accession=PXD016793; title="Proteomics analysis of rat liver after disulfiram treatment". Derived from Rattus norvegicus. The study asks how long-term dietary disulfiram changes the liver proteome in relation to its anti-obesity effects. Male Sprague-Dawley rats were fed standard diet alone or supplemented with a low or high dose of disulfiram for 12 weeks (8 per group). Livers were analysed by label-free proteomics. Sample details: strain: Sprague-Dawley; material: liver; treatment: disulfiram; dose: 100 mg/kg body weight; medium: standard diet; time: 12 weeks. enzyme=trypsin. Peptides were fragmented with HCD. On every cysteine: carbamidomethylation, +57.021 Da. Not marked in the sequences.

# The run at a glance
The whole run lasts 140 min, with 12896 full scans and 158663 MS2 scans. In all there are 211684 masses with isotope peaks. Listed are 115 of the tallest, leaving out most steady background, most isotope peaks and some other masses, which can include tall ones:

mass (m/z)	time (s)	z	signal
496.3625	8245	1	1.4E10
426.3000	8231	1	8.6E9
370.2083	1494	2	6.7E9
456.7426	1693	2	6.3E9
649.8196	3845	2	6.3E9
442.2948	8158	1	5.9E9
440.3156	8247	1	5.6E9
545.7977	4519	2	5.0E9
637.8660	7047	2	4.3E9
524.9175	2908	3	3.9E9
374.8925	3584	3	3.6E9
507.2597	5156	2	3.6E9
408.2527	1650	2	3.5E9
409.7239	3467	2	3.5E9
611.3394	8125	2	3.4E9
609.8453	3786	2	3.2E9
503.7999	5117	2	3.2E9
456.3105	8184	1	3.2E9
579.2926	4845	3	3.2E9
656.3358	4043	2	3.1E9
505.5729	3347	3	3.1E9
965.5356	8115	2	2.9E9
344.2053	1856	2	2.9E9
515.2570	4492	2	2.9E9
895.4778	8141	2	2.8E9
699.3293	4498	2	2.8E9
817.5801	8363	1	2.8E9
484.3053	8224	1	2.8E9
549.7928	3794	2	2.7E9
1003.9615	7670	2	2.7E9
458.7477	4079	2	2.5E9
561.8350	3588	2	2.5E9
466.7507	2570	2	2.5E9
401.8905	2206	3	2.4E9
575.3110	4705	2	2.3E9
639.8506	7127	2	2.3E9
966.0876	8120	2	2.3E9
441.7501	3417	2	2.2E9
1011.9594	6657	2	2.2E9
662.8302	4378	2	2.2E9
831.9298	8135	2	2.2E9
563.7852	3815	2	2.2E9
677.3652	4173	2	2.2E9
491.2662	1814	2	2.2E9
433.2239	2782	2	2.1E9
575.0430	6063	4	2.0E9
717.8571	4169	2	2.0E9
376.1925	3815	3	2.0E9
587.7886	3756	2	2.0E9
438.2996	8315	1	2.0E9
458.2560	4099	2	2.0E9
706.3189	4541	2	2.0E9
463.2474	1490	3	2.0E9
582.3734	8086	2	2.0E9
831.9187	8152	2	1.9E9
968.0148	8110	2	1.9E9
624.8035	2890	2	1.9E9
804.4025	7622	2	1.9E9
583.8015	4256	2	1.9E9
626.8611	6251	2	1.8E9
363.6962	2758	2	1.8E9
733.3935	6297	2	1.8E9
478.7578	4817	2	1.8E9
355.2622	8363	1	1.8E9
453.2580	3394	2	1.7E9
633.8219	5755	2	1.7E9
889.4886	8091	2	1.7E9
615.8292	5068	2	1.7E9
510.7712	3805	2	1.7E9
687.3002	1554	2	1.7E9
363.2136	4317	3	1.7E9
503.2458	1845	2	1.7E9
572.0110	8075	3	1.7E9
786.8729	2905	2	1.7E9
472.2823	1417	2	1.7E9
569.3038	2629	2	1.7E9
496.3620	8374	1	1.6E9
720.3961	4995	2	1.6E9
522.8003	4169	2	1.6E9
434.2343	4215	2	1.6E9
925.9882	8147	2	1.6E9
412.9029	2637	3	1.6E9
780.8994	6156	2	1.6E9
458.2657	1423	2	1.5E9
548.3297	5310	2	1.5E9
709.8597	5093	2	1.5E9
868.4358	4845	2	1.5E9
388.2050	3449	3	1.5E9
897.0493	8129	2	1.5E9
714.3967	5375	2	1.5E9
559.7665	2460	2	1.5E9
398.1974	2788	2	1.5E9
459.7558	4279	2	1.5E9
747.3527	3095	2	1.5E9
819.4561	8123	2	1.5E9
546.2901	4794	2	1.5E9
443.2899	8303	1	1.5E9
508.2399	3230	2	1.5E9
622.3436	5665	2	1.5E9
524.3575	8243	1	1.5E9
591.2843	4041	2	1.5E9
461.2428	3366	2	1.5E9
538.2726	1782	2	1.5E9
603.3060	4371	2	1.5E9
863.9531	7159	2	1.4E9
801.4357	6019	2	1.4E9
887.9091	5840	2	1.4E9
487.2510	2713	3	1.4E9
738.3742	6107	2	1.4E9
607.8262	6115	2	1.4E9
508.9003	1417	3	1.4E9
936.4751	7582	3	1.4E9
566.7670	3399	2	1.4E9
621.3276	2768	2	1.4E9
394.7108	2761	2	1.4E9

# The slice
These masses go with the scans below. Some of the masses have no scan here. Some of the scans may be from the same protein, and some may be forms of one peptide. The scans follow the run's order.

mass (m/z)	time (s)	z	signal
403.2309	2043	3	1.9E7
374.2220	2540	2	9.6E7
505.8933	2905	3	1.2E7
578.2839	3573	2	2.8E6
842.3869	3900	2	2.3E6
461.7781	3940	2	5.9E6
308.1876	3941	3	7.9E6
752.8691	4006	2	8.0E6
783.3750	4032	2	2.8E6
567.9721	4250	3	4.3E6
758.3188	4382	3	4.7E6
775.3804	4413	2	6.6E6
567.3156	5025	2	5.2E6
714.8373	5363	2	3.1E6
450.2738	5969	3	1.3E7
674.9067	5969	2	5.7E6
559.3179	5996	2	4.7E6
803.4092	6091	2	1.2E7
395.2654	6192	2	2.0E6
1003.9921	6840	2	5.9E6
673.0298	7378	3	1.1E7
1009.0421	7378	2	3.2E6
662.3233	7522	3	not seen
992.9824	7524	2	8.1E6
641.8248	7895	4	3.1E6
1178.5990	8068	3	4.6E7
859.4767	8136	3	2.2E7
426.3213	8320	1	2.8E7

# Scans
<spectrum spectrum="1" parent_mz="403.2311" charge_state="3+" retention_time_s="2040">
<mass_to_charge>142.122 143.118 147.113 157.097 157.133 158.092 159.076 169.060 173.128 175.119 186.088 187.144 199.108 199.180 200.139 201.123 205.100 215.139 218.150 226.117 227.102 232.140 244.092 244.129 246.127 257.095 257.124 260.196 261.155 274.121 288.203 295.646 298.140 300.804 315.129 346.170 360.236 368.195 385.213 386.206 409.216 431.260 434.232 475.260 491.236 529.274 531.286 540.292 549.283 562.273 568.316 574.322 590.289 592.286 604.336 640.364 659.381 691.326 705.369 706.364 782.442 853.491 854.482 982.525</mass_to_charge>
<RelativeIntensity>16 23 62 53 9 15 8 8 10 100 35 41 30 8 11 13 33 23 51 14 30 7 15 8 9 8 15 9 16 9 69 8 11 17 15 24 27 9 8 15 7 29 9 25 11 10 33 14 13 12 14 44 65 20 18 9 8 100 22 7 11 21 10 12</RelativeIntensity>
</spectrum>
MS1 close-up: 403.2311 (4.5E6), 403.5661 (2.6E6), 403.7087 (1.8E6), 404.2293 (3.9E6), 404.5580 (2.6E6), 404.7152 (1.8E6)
Explained peaks:
* 147.113 = y1 +K
* 261.155 = y2 +N
* 431.260 = y4 +GL
* 568.316 = y5 +H
* 782.442 = y7 +TL
* 853.491 = y8 +A
* 982.525 = y9 +E
* 540.292 = y10 2+ +P
* 640.364 = b6
* 531.286 = b10 2+
* 244.129 = y2-NH3
* 409.216 = b8-NH3 2+
* 604.336 = precursor 2+
Top hit: KPEATLHGLNK (99%)
From: ATP-binding cassette sub-family C member 2 (Abcc2, Q63120)

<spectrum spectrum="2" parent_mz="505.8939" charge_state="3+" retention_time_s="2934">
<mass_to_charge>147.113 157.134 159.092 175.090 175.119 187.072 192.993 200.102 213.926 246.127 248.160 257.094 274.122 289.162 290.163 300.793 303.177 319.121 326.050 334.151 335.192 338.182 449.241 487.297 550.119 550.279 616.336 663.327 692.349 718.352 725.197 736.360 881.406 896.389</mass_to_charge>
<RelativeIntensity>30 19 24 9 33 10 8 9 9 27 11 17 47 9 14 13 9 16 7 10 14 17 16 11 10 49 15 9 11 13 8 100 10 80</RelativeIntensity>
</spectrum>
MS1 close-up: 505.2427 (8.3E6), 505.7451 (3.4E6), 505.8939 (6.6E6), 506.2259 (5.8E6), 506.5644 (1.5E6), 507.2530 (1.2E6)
Explained peaks: -
Top hit: not identified

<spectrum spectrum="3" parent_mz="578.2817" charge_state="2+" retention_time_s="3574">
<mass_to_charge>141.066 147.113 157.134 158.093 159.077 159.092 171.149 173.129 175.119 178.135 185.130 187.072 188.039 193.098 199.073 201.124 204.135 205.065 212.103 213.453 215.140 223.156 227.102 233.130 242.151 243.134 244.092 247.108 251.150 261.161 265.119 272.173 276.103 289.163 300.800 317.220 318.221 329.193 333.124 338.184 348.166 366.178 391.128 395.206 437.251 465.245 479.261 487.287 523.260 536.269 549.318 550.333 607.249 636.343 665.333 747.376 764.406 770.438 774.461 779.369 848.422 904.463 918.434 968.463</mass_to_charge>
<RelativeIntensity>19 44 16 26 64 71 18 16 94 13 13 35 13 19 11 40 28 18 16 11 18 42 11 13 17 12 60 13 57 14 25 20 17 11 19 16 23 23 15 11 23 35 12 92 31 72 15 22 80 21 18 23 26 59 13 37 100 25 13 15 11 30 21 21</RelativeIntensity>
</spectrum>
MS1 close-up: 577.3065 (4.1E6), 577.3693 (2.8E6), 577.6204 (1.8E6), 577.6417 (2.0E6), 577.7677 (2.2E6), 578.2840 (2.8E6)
Explained peaks:
* 175.119 = y1 +R
* 289.163 = y3 +GG
* 549.318 = y5 +FL
* 779.369 = y7 +DD
* 607.249 = b5
* 158.093 = y1-NH3
* 193.098 = a2
Top hit: GYRDDFLGGR (60%)
From: Eukaryotic translation initiation factor 4H (Eif4h, Q5XI72), if the peptide is right

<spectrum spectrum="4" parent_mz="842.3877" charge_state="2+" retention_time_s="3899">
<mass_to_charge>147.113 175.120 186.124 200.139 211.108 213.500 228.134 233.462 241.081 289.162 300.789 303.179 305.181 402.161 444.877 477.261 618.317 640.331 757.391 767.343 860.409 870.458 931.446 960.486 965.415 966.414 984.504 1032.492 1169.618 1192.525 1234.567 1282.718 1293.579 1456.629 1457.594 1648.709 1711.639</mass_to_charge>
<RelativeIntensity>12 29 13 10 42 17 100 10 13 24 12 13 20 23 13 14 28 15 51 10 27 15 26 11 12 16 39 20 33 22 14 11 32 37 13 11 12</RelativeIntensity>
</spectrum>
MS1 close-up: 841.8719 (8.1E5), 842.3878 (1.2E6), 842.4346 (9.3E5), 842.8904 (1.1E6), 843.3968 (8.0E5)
Explained peaks:
* 147.113 = y1 +K
* 305.181 = y3 +TG
* 477.261 = y5 +TA
* 640.331 = y6 +Y
* 860.409 = y8 +GY
* 931.446 = y9 +A
* 1032.492 = y10 +T
* 1192.525 = y11 +C
* 1293.579 = y12 +T
* 1456.629 = y13 +Y
* 228.134 = b2 +VQ
* 186.124 = y2-H2O
* 211.108 = b2-NH3
* 200.139 = a2
Top hit: VQYTCTAGYYTATGK (99%)
From: Coagulation factor XIII B chain (F13b, B1H260)

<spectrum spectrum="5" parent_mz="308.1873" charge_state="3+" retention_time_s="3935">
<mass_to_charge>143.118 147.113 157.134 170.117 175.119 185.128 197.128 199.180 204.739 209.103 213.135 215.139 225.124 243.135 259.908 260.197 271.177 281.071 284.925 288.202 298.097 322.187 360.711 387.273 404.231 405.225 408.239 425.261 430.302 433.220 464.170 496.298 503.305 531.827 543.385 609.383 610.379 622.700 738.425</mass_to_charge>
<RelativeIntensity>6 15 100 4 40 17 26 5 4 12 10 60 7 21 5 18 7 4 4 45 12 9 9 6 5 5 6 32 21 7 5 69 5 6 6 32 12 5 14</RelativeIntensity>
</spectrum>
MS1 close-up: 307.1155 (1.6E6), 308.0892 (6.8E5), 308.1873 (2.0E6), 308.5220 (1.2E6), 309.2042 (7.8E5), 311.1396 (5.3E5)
Explained peaks:
* 175.119 = y1 +R
* 288.202 = y2 +L
* 425.261 = y3 +H
* 213.135 = y3 2+
* 496.298 = y4 +A
* 609.383 = y5 +L
* 738.425 = y6 +E
* 185.128 = b2 +AL
* 271.177 = y2-NH3
* 408.239 = y3-NH3
* 360.711 = y6-H2O 2+
* 157.134 = a2
* 209.103 = internal AH
* 215.139 = internal LE-CO
* 225.124 = internal LE-H2O
* 243.135 = internal LE
* 322.187 = internal LAH
Top hit: ALELAHLR (99%)
From: ATP-binding cassette sub-family C member 2 (Abcc2, Q63120)

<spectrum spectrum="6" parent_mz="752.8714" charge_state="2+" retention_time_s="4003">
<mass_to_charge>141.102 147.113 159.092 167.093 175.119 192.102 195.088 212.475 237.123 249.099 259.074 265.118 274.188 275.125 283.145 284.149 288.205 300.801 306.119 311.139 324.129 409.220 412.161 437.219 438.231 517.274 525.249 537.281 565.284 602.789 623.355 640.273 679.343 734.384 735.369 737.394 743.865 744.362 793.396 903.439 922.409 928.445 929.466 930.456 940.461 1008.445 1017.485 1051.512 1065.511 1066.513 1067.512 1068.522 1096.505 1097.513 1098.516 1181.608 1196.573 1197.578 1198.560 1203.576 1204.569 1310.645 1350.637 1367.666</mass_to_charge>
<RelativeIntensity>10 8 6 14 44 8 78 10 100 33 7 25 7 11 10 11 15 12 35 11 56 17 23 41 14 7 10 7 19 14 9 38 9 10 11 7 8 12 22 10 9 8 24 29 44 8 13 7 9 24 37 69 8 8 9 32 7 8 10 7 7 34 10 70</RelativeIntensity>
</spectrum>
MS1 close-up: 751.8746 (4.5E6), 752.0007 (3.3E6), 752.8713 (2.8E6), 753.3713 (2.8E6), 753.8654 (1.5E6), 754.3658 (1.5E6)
Explained peaks:
* 175.119 = y1 +R
* 274.188 = y2 +V
* 679.343 = y5 +NYQ
* 793.396 = y6 +N
* 940.461 = y7 +F
* 1068.522 = y8 +Q
* 1181.608 = y9 +I
* 1310.645 = y10 +E
* 1367.666 = y11 +G
* 195.088 = b2 +HG
* 324.129 = b3 +E
* 437.219 = b4 +I
* 565.284 = b5 +Q
* 1051.512 = y8-NH3
* 1350.637 = y11-NH3
* 306.119 = b3-H2O
* 922.409 = b8-H2O
* 167.093 = a2
* 409.220 = a4
* 537.281 = a5
* 743.865 = precursor-H2O 2+
* 744.362 = precursor-NH3 2+
Top hit: HGEIQFNNYQVR (99%)
From: ATP-binding cassette sub-family C member 2 (Abcc2, Q63120)

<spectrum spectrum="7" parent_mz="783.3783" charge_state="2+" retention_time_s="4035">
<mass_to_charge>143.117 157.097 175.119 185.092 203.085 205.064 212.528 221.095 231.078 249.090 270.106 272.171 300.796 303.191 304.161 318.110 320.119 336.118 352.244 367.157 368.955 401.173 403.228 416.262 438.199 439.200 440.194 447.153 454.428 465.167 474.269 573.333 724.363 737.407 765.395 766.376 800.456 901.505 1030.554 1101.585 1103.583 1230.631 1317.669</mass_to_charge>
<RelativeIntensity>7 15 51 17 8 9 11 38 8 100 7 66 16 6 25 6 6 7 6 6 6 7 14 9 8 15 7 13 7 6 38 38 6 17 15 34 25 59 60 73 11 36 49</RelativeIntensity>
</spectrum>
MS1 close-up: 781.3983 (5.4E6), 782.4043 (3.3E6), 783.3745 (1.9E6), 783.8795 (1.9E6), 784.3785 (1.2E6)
Explained peaks:
* 175.119 = y1 +R
* 304.161 = y2 +E
* 403.228 = y3 +V
* 474.269 = y4 +A
* 573.333 = y5 +V
* 800.456 = y7 +NI
* 901.505 = y8 +T
* 1030.554 = y9 +E
* 1101.585 = y10 +A
* 1230.631 = y11 +E
* 1317.669 = y12 +S
* 249.090 = b2 +M[Oxidation]T
* 336.118 = b3 +S
* 465.167 = b4 +E
* 185.092 = b2-CH4SO
* 231.078 = b2-H2O
* 318.110 = b3-H2O
* 447.153 = b4-H2O
* 221.095 = a2
Top hit: M[Oxidation]TSEAETNIVAVER (99%)
From: ATP-binding cassette sub-family C member 2 (Abcc2, Q63120)

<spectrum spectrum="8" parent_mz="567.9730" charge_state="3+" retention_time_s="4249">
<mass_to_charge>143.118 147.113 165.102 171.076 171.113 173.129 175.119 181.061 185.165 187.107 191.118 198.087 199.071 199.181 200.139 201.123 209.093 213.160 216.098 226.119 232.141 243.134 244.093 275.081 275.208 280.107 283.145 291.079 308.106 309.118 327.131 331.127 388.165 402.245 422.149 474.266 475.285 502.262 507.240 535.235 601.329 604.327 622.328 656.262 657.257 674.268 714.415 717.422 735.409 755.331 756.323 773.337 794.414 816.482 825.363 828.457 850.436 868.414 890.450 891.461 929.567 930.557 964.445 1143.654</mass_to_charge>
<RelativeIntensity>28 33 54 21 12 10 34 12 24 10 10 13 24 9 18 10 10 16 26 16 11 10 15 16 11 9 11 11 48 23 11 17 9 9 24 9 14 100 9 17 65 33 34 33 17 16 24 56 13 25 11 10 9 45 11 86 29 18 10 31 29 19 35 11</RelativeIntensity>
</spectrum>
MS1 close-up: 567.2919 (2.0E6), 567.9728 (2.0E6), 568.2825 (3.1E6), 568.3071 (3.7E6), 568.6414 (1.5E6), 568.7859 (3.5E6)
Explained peaks:
* 147.113 = y1 +K
* 275.208 = y2 +K
* 475.285 = y4 +EA
* 604.327 = y5 +E
* 717.422 = y6 +L
* 816.482 = y7 +V
* 929.567 = y8 +L
* 1143.654 = y10 +DV
* 216.098 = b2 +QS
* 674.268 = b6
* 773.337 = b7 +V
* 735.409 = y13-NH3 2+
* 198.087 = b2-H2O
* 199.071 = b2-NH3
* 327.131 = b3-NH3
* 656.262 = b6-H2O
* 657.257 = b6-NH3
* 755.331 = b7-H2O
* 756.323 = b7-NH3
* 868.414 = b8-H2O
* 331.127 = internal SQD
Top hit: QSQSQDVLVLEEAKK (99%)
From: ATP-binding cassette sub-family C member 2 (Abcc2, Q63120)
Another precursor seems to contribute: FCNIVPTER, 2+, precursor 568.28. Ions: y1 175.119, b2 308.106, b3 422.149, y4 502.262, b4 535.235, y5 601.329, y6 714.415, y7 828.457

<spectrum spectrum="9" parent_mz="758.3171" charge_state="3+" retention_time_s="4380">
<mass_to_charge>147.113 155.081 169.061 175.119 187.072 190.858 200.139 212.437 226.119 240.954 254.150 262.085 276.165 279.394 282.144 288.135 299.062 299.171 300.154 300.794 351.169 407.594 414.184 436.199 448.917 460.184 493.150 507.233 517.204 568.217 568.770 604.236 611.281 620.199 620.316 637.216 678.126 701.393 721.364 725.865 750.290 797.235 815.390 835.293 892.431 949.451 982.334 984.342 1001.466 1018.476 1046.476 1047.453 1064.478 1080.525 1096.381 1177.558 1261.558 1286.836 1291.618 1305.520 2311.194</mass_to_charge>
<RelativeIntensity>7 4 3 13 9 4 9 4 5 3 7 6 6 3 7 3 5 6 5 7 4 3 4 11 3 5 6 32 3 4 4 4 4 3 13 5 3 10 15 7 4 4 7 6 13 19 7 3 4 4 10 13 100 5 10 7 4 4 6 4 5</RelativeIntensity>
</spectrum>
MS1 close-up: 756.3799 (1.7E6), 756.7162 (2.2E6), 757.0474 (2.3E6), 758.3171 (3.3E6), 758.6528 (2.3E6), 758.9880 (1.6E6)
Explained peaks: -
Top hit: unknown

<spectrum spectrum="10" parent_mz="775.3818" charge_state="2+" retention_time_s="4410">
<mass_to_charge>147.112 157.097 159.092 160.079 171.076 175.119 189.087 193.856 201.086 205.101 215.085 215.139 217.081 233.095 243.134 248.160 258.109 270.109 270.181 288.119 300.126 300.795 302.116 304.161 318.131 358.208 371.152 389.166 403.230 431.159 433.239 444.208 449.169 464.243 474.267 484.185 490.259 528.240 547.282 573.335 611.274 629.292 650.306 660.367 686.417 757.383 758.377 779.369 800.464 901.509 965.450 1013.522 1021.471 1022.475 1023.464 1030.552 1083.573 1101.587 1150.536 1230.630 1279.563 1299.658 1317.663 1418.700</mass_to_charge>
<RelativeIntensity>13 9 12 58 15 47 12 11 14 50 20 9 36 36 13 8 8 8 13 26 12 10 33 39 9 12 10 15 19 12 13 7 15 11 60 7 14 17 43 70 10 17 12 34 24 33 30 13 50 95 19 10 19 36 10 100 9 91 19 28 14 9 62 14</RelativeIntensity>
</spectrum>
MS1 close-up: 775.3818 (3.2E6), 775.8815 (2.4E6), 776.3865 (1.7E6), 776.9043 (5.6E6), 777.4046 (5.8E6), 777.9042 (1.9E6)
Compared with scan 7, this peptide measures about 15.99 Da lighter. Recurring here: scan 7's y4, y5, y7, y8, y9, y10, y11 and y12. Moved by the same mass: that scan's b2 to 233.095, b4 to 449.169.
Explained peaks:
* 175.119 = y1 +R
* 304.161 = y2 +E
* 403.230 = y3 +V
* 474.267 = y4 +A
* 573.335 = y5 +V
* 686.417 = y6 +I
* 800.464 = y7 +N
* 901.509 = y8 +T
* 1030.552 = y9 +E
* 1101.587 = y10 +A
* 1230.630 = y11 +E
* 1317.663 = y12 +S
* 1418.700 = y13 +T
* 233.095 = b2 +MT
* 449.169 = b4 +SE
* 1013.522 = y9-NH3
* 1083.573 = y10-H2O
* 1299.658 = y12-H2O
* 215.085 = b2-H2O
* 302.116 = b3-H2O
* 431.159 = b4-H2O
* 205.101 = a2
* 171.076 = internal TS-H2O
* 189.087 = internal TS
* 201.086 = internal EA
* 217.081 = internal SE
* 270.109 = internal SEA-H2O
* 288.119 = internal SEA
* 318.131 = internal TSE
* 389.166 = internal TSEA
Top hit: MTSEAETNIVAVER (99%)
From: ATP-binding cassette sub-family C member 2 (Abcc2, Q63120)
Another precursor seems to contribute: GVLEQGWQADSTTR, 2+, precursor 774.38. Ions: b2 157.097, b3 270.181, y4 464.243, y6 650.306, y9 1021.471

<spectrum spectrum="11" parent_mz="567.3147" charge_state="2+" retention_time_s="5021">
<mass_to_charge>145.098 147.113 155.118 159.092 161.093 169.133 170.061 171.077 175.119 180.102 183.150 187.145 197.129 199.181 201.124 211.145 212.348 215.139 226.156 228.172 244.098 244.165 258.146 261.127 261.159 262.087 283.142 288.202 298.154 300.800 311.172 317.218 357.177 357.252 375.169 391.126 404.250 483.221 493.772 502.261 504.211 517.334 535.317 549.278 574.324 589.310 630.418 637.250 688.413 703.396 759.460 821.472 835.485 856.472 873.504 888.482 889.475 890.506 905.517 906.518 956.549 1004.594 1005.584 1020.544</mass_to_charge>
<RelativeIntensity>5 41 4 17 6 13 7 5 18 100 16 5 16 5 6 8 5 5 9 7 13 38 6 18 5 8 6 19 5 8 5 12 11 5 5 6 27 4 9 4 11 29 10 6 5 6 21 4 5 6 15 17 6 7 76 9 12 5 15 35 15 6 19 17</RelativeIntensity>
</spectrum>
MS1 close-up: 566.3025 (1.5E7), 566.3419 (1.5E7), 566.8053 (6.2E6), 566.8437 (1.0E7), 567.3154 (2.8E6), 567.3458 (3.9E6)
Explained peaks:
* 147.113 = y1 +K
* 317.218 = y3 +GI
* 404.250 = y4 +S
* 517.334 = y5 +L
* 630.418 = y6 +I
* 759.460 = y7 +E
* 873.504 = y8 +N
* 1020.544 = y9 +M[Oxidation]
* 261.127 = b2 +IM[Oxidation]
* 375.169 = b3 +N
* 504.211 = b4 +E
* 856.472 = y8-NH3
* 502.261 = y9-NH3 2+
* 197.129 = b2-CH4SO
* 311.172 = b3-CH4SO
* 535.317 = precursor-CH4SO 2+
* 258.146 = internal LSG
* 357.177 = internal NEI
* 391.126 = internal M[Oxidation]NE
Top hit: IM[Oxidation]NEILSGIK (99%)
From: ATP-binding cassette sub-family C member 2 (Abcc2, Q63120)

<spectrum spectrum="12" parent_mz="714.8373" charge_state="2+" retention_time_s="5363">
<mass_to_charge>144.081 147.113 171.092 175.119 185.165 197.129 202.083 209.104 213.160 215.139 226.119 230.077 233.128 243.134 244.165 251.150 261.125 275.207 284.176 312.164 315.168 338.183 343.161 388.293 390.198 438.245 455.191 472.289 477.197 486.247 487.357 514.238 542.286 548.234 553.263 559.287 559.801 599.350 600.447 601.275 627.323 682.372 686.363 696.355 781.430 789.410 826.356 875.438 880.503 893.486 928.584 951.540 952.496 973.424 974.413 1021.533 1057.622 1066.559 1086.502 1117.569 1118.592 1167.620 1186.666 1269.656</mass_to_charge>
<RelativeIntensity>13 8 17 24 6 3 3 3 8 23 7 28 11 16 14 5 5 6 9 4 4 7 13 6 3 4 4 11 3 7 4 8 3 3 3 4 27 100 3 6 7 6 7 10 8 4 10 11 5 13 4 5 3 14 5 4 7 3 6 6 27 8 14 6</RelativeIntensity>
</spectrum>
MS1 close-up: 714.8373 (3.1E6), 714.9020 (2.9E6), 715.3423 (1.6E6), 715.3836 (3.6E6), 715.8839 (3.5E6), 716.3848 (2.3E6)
Explained peaks:
* 147.113 = y1 +K
* 390.198 = y3 +NE
* 553.263 = y4 +Y
* 826.356 = y7 +GSE
* 973.424 = y8 +F
* 1086.502 = y9 +L
* 230.077 = b2 +DN
* 343.161 = b3 +I
* 202.083 = a2
* 315.168 = a3
Top hit: DNILFGSEYNEK (90%)
From: ATP-binding cassette sub-family C member 2 (Abcc2, Q63120)

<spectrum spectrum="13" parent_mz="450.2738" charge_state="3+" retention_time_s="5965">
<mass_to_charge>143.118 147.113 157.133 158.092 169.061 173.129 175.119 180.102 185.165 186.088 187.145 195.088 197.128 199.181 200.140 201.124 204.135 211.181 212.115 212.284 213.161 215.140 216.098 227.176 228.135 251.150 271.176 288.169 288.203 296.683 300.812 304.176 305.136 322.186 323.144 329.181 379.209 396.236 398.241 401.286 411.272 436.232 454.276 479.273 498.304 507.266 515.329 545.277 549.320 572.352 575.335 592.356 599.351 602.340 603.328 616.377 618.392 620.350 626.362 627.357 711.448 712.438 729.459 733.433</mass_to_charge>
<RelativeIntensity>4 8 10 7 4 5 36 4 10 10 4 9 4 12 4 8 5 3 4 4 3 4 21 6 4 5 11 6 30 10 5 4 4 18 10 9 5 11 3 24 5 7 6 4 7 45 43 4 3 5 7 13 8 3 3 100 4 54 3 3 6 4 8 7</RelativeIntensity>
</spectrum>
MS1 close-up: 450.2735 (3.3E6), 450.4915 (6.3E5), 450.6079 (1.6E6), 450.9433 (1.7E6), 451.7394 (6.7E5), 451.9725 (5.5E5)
Explained peaks:
* 175.119 = y1 +R
* 288.203 = y2 +L
* 401.286 = y3 +I
* 515.329 = y4 +N
* 616.377 = y5 +T
* 729.459 = y6 +L
* 322.186 = b3 +ALH
* 379.209 = b4 +G
* 507.266 = b5 +Q
* 620.350 = b6 +L
* 733.433 = b7 +L
* 158.092 = y1-NH3
* 271.176 = y2-NH3
* 498.304 = y4-NH3
* 599.351 = y5-NH3
* 711.448 = y6-H2O
* 712.438 = y6-NH3
* 304.176 = b3-H2O
* 602.340 = b6-H2O
* 603.328 = b6-NH3
* 157.133 = a2
* 479.273 = a5
* 592.356 = a6
* 186.088 = internal GQ
* 187.145 = internal LT-CO
* 195.088 = internal HG
* 197.128 = internal LT-H2O
* 199.181 = internal LL-CO
* 200.140 = internal NI-CO
* 215.140 = internal LT
* 216.098 = internal TN
* 227.176 = internal LL
* 228.135 = internal NI
* 251.150 = internal LH
* 323.144 = internal HGQ
* 329.181 = internal LTN
* 436.232 = internal LHGQ
Top hit: ALHGQLLTNILR (99%)
From: ATP-binding cassette sub-family C member 2 (Abcc2, Q63120)

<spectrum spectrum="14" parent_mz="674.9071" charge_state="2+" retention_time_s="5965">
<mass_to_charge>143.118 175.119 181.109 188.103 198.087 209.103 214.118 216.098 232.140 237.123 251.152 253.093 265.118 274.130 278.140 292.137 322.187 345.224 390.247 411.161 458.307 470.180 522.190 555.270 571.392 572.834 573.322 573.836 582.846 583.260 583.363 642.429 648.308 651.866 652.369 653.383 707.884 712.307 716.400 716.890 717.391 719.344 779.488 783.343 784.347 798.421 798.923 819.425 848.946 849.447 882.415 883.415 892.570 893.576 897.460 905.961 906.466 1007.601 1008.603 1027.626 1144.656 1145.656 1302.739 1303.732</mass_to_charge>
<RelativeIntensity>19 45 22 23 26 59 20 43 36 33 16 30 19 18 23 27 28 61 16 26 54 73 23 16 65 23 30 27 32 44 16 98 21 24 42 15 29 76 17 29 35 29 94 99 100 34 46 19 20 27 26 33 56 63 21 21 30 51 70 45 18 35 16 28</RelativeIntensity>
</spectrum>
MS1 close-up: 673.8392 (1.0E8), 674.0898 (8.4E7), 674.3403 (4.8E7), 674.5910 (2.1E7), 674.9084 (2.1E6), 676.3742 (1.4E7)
Explained peaks:
* 175.119 = y1 +R
* 1027.626 = y9
* 582.846 = y10 2+ +H
* 322.187 = b3 +ALH
* 573.836 = y10-H2O 2+
* 716.400 = b7-NH3
Top hit: ALHGQLLTNILR (90%)
From: ATP-binding cassette sub-family C member 2 (Abcc2, Q63120)
Another precursor seems to contribute: HAM[Oxidation]NLEAVNTYEGTHDIHALILGR, 4+, precursor 673.59. Ions: b2 209.103, y2 232.140, y3 345.224, y4 458.307, b4 470.180, y5 571.392, y6 642.429, b6 712.307, y7 779.488, b7 783.343, b8 882.415, y8 892.570, y9 1007.601, y10 1144.656

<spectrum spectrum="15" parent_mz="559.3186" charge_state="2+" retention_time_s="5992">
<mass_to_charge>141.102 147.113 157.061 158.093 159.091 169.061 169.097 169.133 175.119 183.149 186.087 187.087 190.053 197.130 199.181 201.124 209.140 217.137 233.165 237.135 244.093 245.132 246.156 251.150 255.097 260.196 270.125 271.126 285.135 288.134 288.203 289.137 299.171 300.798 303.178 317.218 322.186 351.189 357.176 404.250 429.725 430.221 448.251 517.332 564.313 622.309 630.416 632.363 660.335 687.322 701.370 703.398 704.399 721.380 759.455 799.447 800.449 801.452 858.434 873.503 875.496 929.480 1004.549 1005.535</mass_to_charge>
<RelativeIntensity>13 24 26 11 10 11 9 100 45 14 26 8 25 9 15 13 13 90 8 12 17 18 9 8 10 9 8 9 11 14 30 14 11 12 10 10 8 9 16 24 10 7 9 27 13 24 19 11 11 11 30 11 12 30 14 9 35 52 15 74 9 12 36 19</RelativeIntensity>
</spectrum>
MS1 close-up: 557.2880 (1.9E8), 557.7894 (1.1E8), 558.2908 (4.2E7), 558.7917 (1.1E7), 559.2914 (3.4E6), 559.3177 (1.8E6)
Against scan 11, the neutral mass is about 15.99 Da lighter. The peaks in common include that scan's y1, y3, y4, y5, y6, y7 and y8. Moved by the same mass: that scan's b2 to 245.132, y9 to 1004.549.
Explained peaks:
* 147.113 = y1 +K
* 260.196 = y2 +I
* 317.218 = y3 +G
* 404.250 = y4 +S
* 517.332 = y5 +L
* 630.416 = y6 +I
* 759.455 = y7 +E
* 873.503 = y8 +N
* 1004.549 = y9 +M
* 245.132 = b2 +IM
* 858.434 = b8
* 217.137 = a2
* 357.176 = internal NEI
Top hit: IMNEILSGIK (99%)
From: ATP-binding cassette sub-family C member 2 (Abcc2, Q63120)

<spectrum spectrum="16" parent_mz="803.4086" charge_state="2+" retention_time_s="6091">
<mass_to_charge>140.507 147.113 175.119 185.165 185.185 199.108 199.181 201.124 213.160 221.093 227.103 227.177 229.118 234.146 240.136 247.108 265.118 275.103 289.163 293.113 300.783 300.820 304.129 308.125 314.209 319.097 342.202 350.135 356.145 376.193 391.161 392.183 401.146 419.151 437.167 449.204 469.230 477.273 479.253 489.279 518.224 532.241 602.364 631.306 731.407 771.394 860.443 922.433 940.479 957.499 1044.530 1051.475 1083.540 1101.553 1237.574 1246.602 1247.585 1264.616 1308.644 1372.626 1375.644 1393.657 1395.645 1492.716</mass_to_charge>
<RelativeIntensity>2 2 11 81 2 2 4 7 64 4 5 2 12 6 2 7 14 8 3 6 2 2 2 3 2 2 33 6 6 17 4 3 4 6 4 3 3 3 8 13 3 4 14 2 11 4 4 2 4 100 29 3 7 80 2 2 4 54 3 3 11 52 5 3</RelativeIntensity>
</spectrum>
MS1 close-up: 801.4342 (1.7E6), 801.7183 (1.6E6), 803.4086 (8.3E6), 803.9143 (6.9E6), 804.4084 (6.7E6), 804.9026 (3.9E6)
Explained peaks:
* 175.119 = y1 +R
* 289.163 = y2 +N
* 376.193 = y3 +S
* 489.279 = y4 +L
* 602.364 = y5 +L
* 731.407 = y6 +E
* 860.443 = y7 +E
* 957.499 = y8 +P
* 479.253 = y8 2+
* 1044.530 = y9 +S
* 1101.553 = y10 +G
* 1264.616 = y11 +Y
* 1393.657 = y12 +E
* 1492.716 = y13 +V
* 213.160 = b2 +IV
* 342.202 = b3 +E
* 940.479 = y8-NH3
* 1083.540 = y10-H2O
* 1246.602 = y11-H2O
* 1247.585 = y11-NH3
* 1375.644 = y12-H2O
* 631.306 = b6-H2O
* 185.165 = a2
* 314.209 = a3
* 199.108 = internal PE-CO
* 199.181 = internal LL-CO
* 201.124 = internal LS
* 221.093 = internal YG
* 227.103 = internal PE
* 227.177 = internal LL
* 229.118 = internal VE
* 265.118 = internal EY-CO
* 275.103 = internal EY-H2O
* 293.113 = internal EY
* 308.125 = internal YGS
* 350.135 = internal EYG
* 356.145 = internal PEE
* 392.183 = internal VEY
* 437.167 = internal EYGS
* 449.204 = internal VEYG
* 469.230 = internal PEEL
Top hit: IVEYGSPEELLSNR (99%)
From: ATP-binding cassette sub-family C member 2 (Abcc2, Q63120)

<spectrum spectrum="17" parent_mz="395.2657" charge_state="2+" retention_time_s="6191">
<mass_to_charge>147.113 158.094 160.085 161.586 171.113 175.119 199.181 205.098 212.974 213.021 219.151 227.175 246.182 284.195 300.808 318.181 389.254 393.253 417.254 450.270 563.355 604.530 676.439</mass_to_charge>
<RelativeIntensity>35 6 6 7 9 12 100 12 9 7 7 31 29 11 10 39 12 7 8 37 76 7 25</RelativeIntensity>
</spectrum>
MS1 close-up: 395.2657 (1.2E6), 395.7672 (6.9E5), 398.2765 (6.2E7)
Explained peaks:
* 147.113 = y1 +K
* 246.182 = y2 +V
* 393.253 = y3 +F
* 450.270 = y4 +G
* 563.355 = y5 +I
* 676.439 = y6 +L
* 227.175 = b2 +LL
* 199.181 = a2
* 171.113 = internal IG
* 205.098 = internal GF
* 284.195 = internal LIG
* 318.181 = internal IGF
Top hit: LLIGFVK (99%)
From: ATP-binding cassette sub-family C member 2 (Abcc2, Q63120)

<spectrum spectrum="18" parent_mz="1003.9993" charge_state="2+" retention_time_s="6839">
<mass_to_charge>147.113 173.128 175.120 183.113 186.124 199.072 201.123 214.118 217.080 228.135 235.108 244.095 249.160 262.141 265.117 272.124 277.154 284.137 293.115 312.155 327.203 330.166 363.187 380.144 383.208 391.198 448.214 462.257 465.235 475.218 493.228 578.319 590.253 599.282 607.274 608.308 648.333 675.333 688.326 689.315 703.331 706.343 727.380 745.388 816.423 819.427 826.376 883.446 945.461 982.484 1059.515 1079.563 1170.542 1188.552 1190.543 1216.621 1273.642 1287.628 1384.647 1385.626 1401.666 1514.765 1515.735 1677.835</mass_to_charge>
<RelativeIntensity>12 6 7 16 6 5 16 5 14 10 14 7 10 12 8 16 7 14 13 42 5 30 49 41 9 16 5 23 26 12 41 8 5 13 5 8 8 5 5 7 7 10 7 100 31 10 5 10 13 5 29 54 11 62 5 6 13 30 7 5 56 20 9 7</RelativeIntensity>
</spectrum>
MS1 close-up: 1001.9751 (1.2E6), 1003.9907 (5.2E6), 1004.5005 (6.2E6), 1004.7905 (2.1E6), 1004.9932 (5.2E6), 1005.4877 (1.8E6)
Explained peaks:
* 147.113 = y1 +K
* 262.141 = y2 +D
* 363.187 = y3 +T
* 462.257 = y4 +V
* 648.333 = y5 +W
* 745.388 = y6 +P
* 816.423 = y7 +A
* 945.461 = y8 +E
* 1059.515 = y9 +N
* 1188.552 = y10 +E
* 1287.628 = y11 +V
* 1401.666 = y12 +N
* 1514.765 = y13 +I
* 1677.835 = y14 +Y
* 201.123 = b2 +IS
* 330.166 = b3 +E
* 493.228 = b4 +Y
* 819.427 = b7 +INV
* 727.380 = y6-H2O
* 1170.542 = y10-H2O
* 1384.647 = y12-NH3
* 183.113 = b2-H2O
* 312.155 = b3-H2O
* 475.218 = b4-H2O
* 703.331 = b6-NH3
* 173.128 = a2
* 465.235 = a4
* 186.124 = internal NV-CO
* 199.072 = internal SE-H2O
* 214.118 = internal NV
* 217.080 = internal SE
* 228.135 = internal IN
* 244.095 = internal EN
* 249.160 = internal YI-CO
* 265.117 = internal EY-CO
* 277.154 = internal YI
* 284.137 = internal PW
* 293.115 = internal EY
* 327.203 = internal INV
* 380.144 = internal SEY
* 383.208 = internal PWV
* 391.198 = internal YIN
* 599.282 = internal PWVTD
Top hit: ISEYINVENEAPWVTDK (90%)
From: ATP-binding cassette sub-family C member 2 (Abcc2, Q63120)

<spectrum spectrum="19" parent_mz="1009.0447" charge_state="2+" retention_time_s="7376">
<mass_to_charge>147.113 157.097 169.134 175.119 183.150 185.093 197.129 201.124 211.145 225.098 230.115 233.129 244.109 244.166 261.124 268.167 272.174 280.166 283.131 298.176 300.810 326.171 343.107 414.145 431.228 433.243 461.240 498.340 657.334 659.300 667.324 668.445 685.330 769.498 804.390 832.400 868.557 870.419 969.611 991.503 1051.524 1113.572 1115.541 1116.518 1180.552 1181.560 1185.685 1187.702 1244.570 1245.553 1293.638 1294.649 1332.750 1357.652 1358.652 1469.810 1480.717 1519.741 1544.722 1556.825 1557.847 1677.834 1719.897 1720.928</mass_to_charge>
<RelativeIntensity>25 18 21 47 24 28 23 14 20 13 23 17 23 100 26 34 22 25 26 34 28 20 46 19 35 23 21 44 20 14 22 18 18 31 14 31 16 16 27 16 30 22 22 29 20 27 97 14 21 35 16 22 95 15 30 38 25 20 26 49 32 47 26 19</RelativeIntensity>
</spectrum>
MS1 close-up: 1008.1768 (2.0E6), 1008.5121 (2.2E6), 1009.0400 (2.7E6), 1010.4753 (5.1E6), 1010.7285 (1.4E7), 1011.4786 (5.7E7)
Explained peaks:
* 175.119 = y1 +R
* 498.340 = y4 +PII
* 668.445 = y6 +GL
* 769.498 = y7 +T
* 868.557 = y8 +V
* 969.611 = y9 +T
* 1185.685 = y11 +SE
* 1332.750 = y12 +F
* 1469.810 = y13 +H
* 1556.825 = y14 +S
* 1719.897 = y15 +Y
* 185.093 = b2 +SP
* 298.176 = b3 +I
* 461.240 = b4 +Y
* 685.330 = b6 +SH
* 832.400 = b7 +F
* 1519.741 = b14
* 280.166 = b3-H2O
* 667.324 = b6-H2O
* 157.097 = a2
* 433.243 = a4
* 657.334 = a6
* 268.167 = internal GLP
Top hit: SPIYSHFSETVTGLPIIR (99%)
From: ATP-binding cassette sub-family C member 2 (Abcc2, Q63120)

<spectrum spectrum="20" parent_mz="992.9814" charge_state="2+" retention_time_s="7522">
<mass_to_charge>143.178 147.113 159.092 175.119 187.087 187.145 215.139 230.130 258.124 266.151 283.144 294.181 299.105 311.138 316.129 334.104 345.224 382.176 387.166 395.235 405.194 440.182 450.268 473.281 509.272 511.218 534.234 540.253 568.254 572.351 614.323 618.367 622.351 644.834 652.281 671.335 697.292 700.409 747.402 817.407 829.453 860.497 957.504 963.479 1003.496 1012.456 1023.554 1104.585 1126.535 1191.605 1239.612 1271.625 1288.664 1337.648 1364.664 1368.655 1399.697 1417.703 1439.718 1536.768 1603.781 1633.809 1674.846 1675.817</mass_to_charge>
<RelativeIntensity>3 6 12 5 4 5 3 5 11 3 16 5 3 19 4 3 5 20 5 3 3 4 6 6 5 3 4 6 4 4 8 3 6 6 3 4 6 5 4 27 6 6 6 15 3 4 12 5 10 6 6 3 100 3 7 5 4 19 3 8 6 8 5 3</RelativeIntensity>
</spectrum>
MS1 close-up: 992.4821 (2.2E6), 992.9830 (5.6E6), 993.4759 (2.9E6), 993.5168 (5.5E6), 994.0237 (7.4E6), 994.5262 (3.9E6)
Explained peaks:
* 175.119 = y1 +R
* 345.224 = y3 +GI
* 473.281 = y4 +Q
* 572.351 = y5 +V
* 700.409 = y6 +Q
* 829.453 = y7 +E
* 957.504 = y8 +Q
* 1104.585 = y9 +F
* 1191.605 = y10 +S
* 1288.664 = y11 +P
* 644.834 = y11 2+
* 1417.703 = y12 +E
* 1603.781 = y13 +W
* 311.138 = b2 +YF
* 382.176 = b3 +A
* 568.254 = b4 +W
* 697.292 = b5 +E
* 1271.625 = y11-NH3
* 1399.697 = y12-H2O
* 283.144 = a2
* 230.130 = internal AW-CO
* 258.124 = internal AW
* 316.129 = internal WE
* 387.166 = internal AWE
* 405.194 = internal FAW
* 534.234 = internal FAWE
* 159.092 = imm W
Top hit: YFAWEPSFQEQVQGIR (99%)
From: ATP-binding cassette sub-family C member 2 (Abcc2, Q63120)

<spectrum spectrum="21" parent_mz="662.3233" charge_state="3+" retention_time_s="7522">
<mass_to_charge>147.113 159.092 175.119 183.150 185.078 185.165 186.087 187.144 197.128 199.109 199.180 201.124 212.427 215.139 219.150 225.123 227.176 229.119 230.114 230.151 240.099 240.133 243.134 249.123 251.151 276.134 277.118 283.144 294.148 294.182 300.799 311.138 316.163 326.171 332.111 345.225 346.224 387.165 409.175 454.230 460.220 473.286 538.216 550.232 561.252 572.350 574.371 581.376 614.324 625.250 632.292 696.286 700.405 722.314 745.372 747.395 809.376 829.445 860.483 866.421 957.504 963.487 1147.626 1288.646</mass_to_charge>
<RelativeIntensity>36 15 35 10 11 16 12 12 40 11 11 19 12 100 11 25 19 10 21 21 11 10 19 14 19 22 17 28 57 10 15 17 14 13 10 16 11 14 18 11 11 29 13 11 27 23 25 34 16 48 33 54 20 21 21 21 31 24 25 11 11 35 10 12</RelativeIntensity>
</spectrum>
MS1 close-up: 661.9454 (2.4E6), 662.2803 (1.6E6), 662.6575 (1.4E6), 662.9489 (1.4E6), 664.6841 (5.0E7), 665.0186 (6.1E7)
Same neutral mass as scan 20, in a different charge state and at about the same time. Recurring here: that scan's y1, y3, y4, y5, y6, y7, y8 and y11.
Explained peaks:
* 175.119 = y1 +R
* 345.225 = y3 +GI
* 473.286 = y4 +Q
* 572.350 = y5 +V
* 700.405 = y6 +Q
* 829.445 = y7 +E
* 957.504 = y8 +Q
* 1288.646 = y11 +PSF
* 311.138 = b2 +YF
* 283.144 = a2
* 159.092 = imm W
Top hit: YFAWEPSFQEQVQGIR (99%)
From: ATP-binding cassette sub-family C member 2 (Abcc2, Q63120)

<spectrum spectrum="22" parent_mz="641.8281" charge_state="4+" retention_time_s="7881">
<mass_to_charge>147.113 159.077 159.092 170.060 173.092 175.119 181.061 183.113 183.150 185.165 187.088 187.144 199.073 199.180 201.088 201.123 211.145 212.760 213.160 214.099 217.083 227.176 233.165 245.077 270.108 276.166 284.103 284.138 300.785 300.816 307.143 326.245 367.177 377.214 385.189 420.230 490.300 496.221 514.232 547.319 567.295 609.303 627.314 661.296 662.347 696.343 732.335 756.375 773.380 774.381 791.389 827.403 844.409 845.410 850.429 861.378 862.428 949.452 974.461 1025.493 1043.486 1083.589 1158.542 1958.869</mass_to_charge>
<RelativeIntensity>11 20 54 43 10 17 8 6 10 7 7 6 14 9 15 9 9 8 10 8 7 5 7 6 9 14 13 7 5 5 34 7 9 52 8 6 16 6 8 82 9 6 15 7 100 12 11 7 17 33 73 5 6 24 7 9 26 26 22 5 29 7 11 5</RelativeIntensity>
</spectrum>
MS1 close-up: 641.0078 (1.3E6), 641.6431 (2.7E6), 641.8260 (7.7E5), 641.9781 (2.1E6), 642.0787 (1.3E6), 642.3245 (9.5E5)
Explained peaks:
* 147.113 = y1 +K
* 307.143 = y2 +C
* 420.230 = y3 +I
* 567.295 = y4 +F
* 696.343 = y5 +E
* 1158.542 = y9
* 1043.486 = b8
* 284.103 = b2-NH3
* 1025.493 = b8-H2O
* 159.092 = imm W
Top hit: WNFDNRPLILHGEYIEFICK (90%)
From: Coagulation factor XIII B chain (F13b, B1H260)
Another precursor seems to contribute: LPWTEFAESAEDGLTTR, 3+, precursor 641.64. Ions: y1 175.119, b2 211.145, y2 276.166, y3 377.214, y4 490.300, y5 547.319, b5 627.314, y6 662.347, b6 774.381, y7 791.389, y8 862.428, y9 949.452, b8 974.461

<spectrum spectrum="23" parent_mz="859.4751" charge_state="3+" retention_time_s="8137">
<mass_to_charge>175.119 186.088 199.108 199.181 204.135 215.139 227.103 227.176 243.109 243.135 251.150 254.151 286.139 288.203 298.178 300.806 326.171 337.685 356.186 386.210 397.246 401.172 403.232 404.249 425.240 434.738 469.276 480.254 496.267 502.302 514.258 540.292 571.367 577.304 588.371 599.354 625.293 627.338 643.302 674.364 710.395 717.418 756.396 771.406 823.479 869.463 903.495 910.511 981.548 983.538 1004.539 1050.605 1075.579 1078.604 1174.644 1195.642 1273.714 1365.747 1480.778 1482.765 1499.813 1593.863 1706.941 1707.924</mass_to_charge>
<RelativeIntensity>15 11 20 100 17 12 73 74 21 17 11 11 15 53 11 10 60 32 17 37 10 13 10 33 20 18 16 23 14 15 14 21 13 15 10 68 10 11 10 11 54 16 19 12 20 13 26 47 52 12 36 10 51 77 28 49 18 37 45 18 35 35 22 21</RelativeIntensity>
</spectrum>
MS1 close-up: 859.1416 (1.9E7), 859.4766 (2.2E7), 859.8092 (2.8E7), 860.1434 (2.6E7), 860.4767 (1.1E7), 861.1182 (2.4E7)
Explained peaks:
* 175.119 = y1 +R
* 288.203 = y2 +L
* 403.232 = y3 +D
* 540.292 = y4 +H
* 710.395 = y6 +GL
* 823.479 = y7 +I
* 910.511 = y8 +S
* 981.548 = y9 +A
* 1195.642 = y11 +DV
* 1365.747 = y13 +GI
* 1480.778 = y14 +D
* 1593.863 = y15 +I
* 1706.941 = y16 +I
* 227.176 = b2 +IL
* 756.396 = b8
* 425.240 = b4-H2O
* 199.181 = a2
* 186.088 = internal GQ
* 215.139 = internal LE-CO
* 243.109 = internal GGQ
* 243.135 = internal LE
* 251.150 = internal LH
* 286.139 = internal IDG
Top hit: ILESAGGQIIIDGIDVASIGLHDLR as its M+1 isotope (99%)
From: ATP-binding cassette sub-family C member 2 (Abcc2, Q63120)

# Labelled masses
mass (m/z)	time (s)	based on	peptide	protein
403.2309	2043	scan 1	KPEATLHGLNK	Abcc2
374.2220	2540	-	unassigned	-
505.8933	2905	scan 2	unassigned	-
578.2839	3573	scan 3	GYRDDFLGGR (uncertain)	Eif4h, if the peptide is right
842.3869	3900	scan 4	VQYTCTAGYYTATGK	F13b
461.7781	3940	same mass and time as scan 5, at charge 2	ALELAHLR	Abcc2
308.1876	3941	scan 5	ALELAHLR	Abcc2
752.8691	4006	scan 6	HGEIQFNNYQVR	Abcc2
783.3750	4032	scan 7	M[Oxidation]TSEAETNIVAVER	Abcc2
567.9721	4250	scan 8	QSQSQDVLVLEEAKK	Abcc2
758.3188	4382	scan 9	unassigned	-
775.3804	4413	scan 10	MTSEAETNIVAVER	Abcc2
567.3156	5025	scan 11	IM[Oxidation]NEILSGIK	Abcc2
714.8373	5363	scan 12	DNILFGSEYNEK	Abcc2
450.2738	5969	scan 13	ALHGQLLTNILR	Abcc2
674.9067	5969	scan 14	ALHGQLLTNILR	Abcc2
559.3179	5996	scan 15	IMNEILSGIK	Abcc2
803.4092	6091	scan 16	IVEYGSPEELLSNR	Abcc2
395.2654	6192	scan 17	LLIGFVK	Abcc2
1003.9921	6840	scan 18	ISEYINVENEAPWVTDK	Abcc2
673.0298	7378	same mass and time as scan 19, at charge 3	SPIYSHFSETVTGLPIIR	Abcc2
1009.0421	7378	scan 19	SPIYSHFSETVTGLPIIR	Abcc2
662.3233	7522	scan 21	YFAWEPSFQEQVQGIR	Abcc2
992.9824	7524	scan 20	YFAWEPSFQEQVQGIR	Abcc2
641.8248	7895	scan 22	WNFDNRPLILHGEYIEFICK	F13b
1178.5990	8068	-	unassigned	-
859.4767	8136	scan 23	ILESAGGQIIIDGIDVASIGLHDLR as its M+1 isotope	Abcc2
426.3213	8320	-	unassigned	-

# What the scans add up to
- Scans 1, 5, 6, 7, 8, 10, 11, 12, 13, 14, 15, 16, 17, 18, 19, 20, 21 and 23: 14 peptides of ATP-binding cassette sub-family C member 2 (Abcc2, Q63120). These scans cover residues 266-276, 278-292, 341-347, 497-506, 510-525, 713-724, 1051-1062, 1153-1170, 1254-1284, 1293-1304, 1346-1370, 1405-1412 and 1508-1521 of its 1541 residues.
- Scans 4 and 22: 2 peptides of Coagulation factor XIII B chain (F13b, B1H260). These scans cover residues 176-190 and 598-617 of its 661 residues.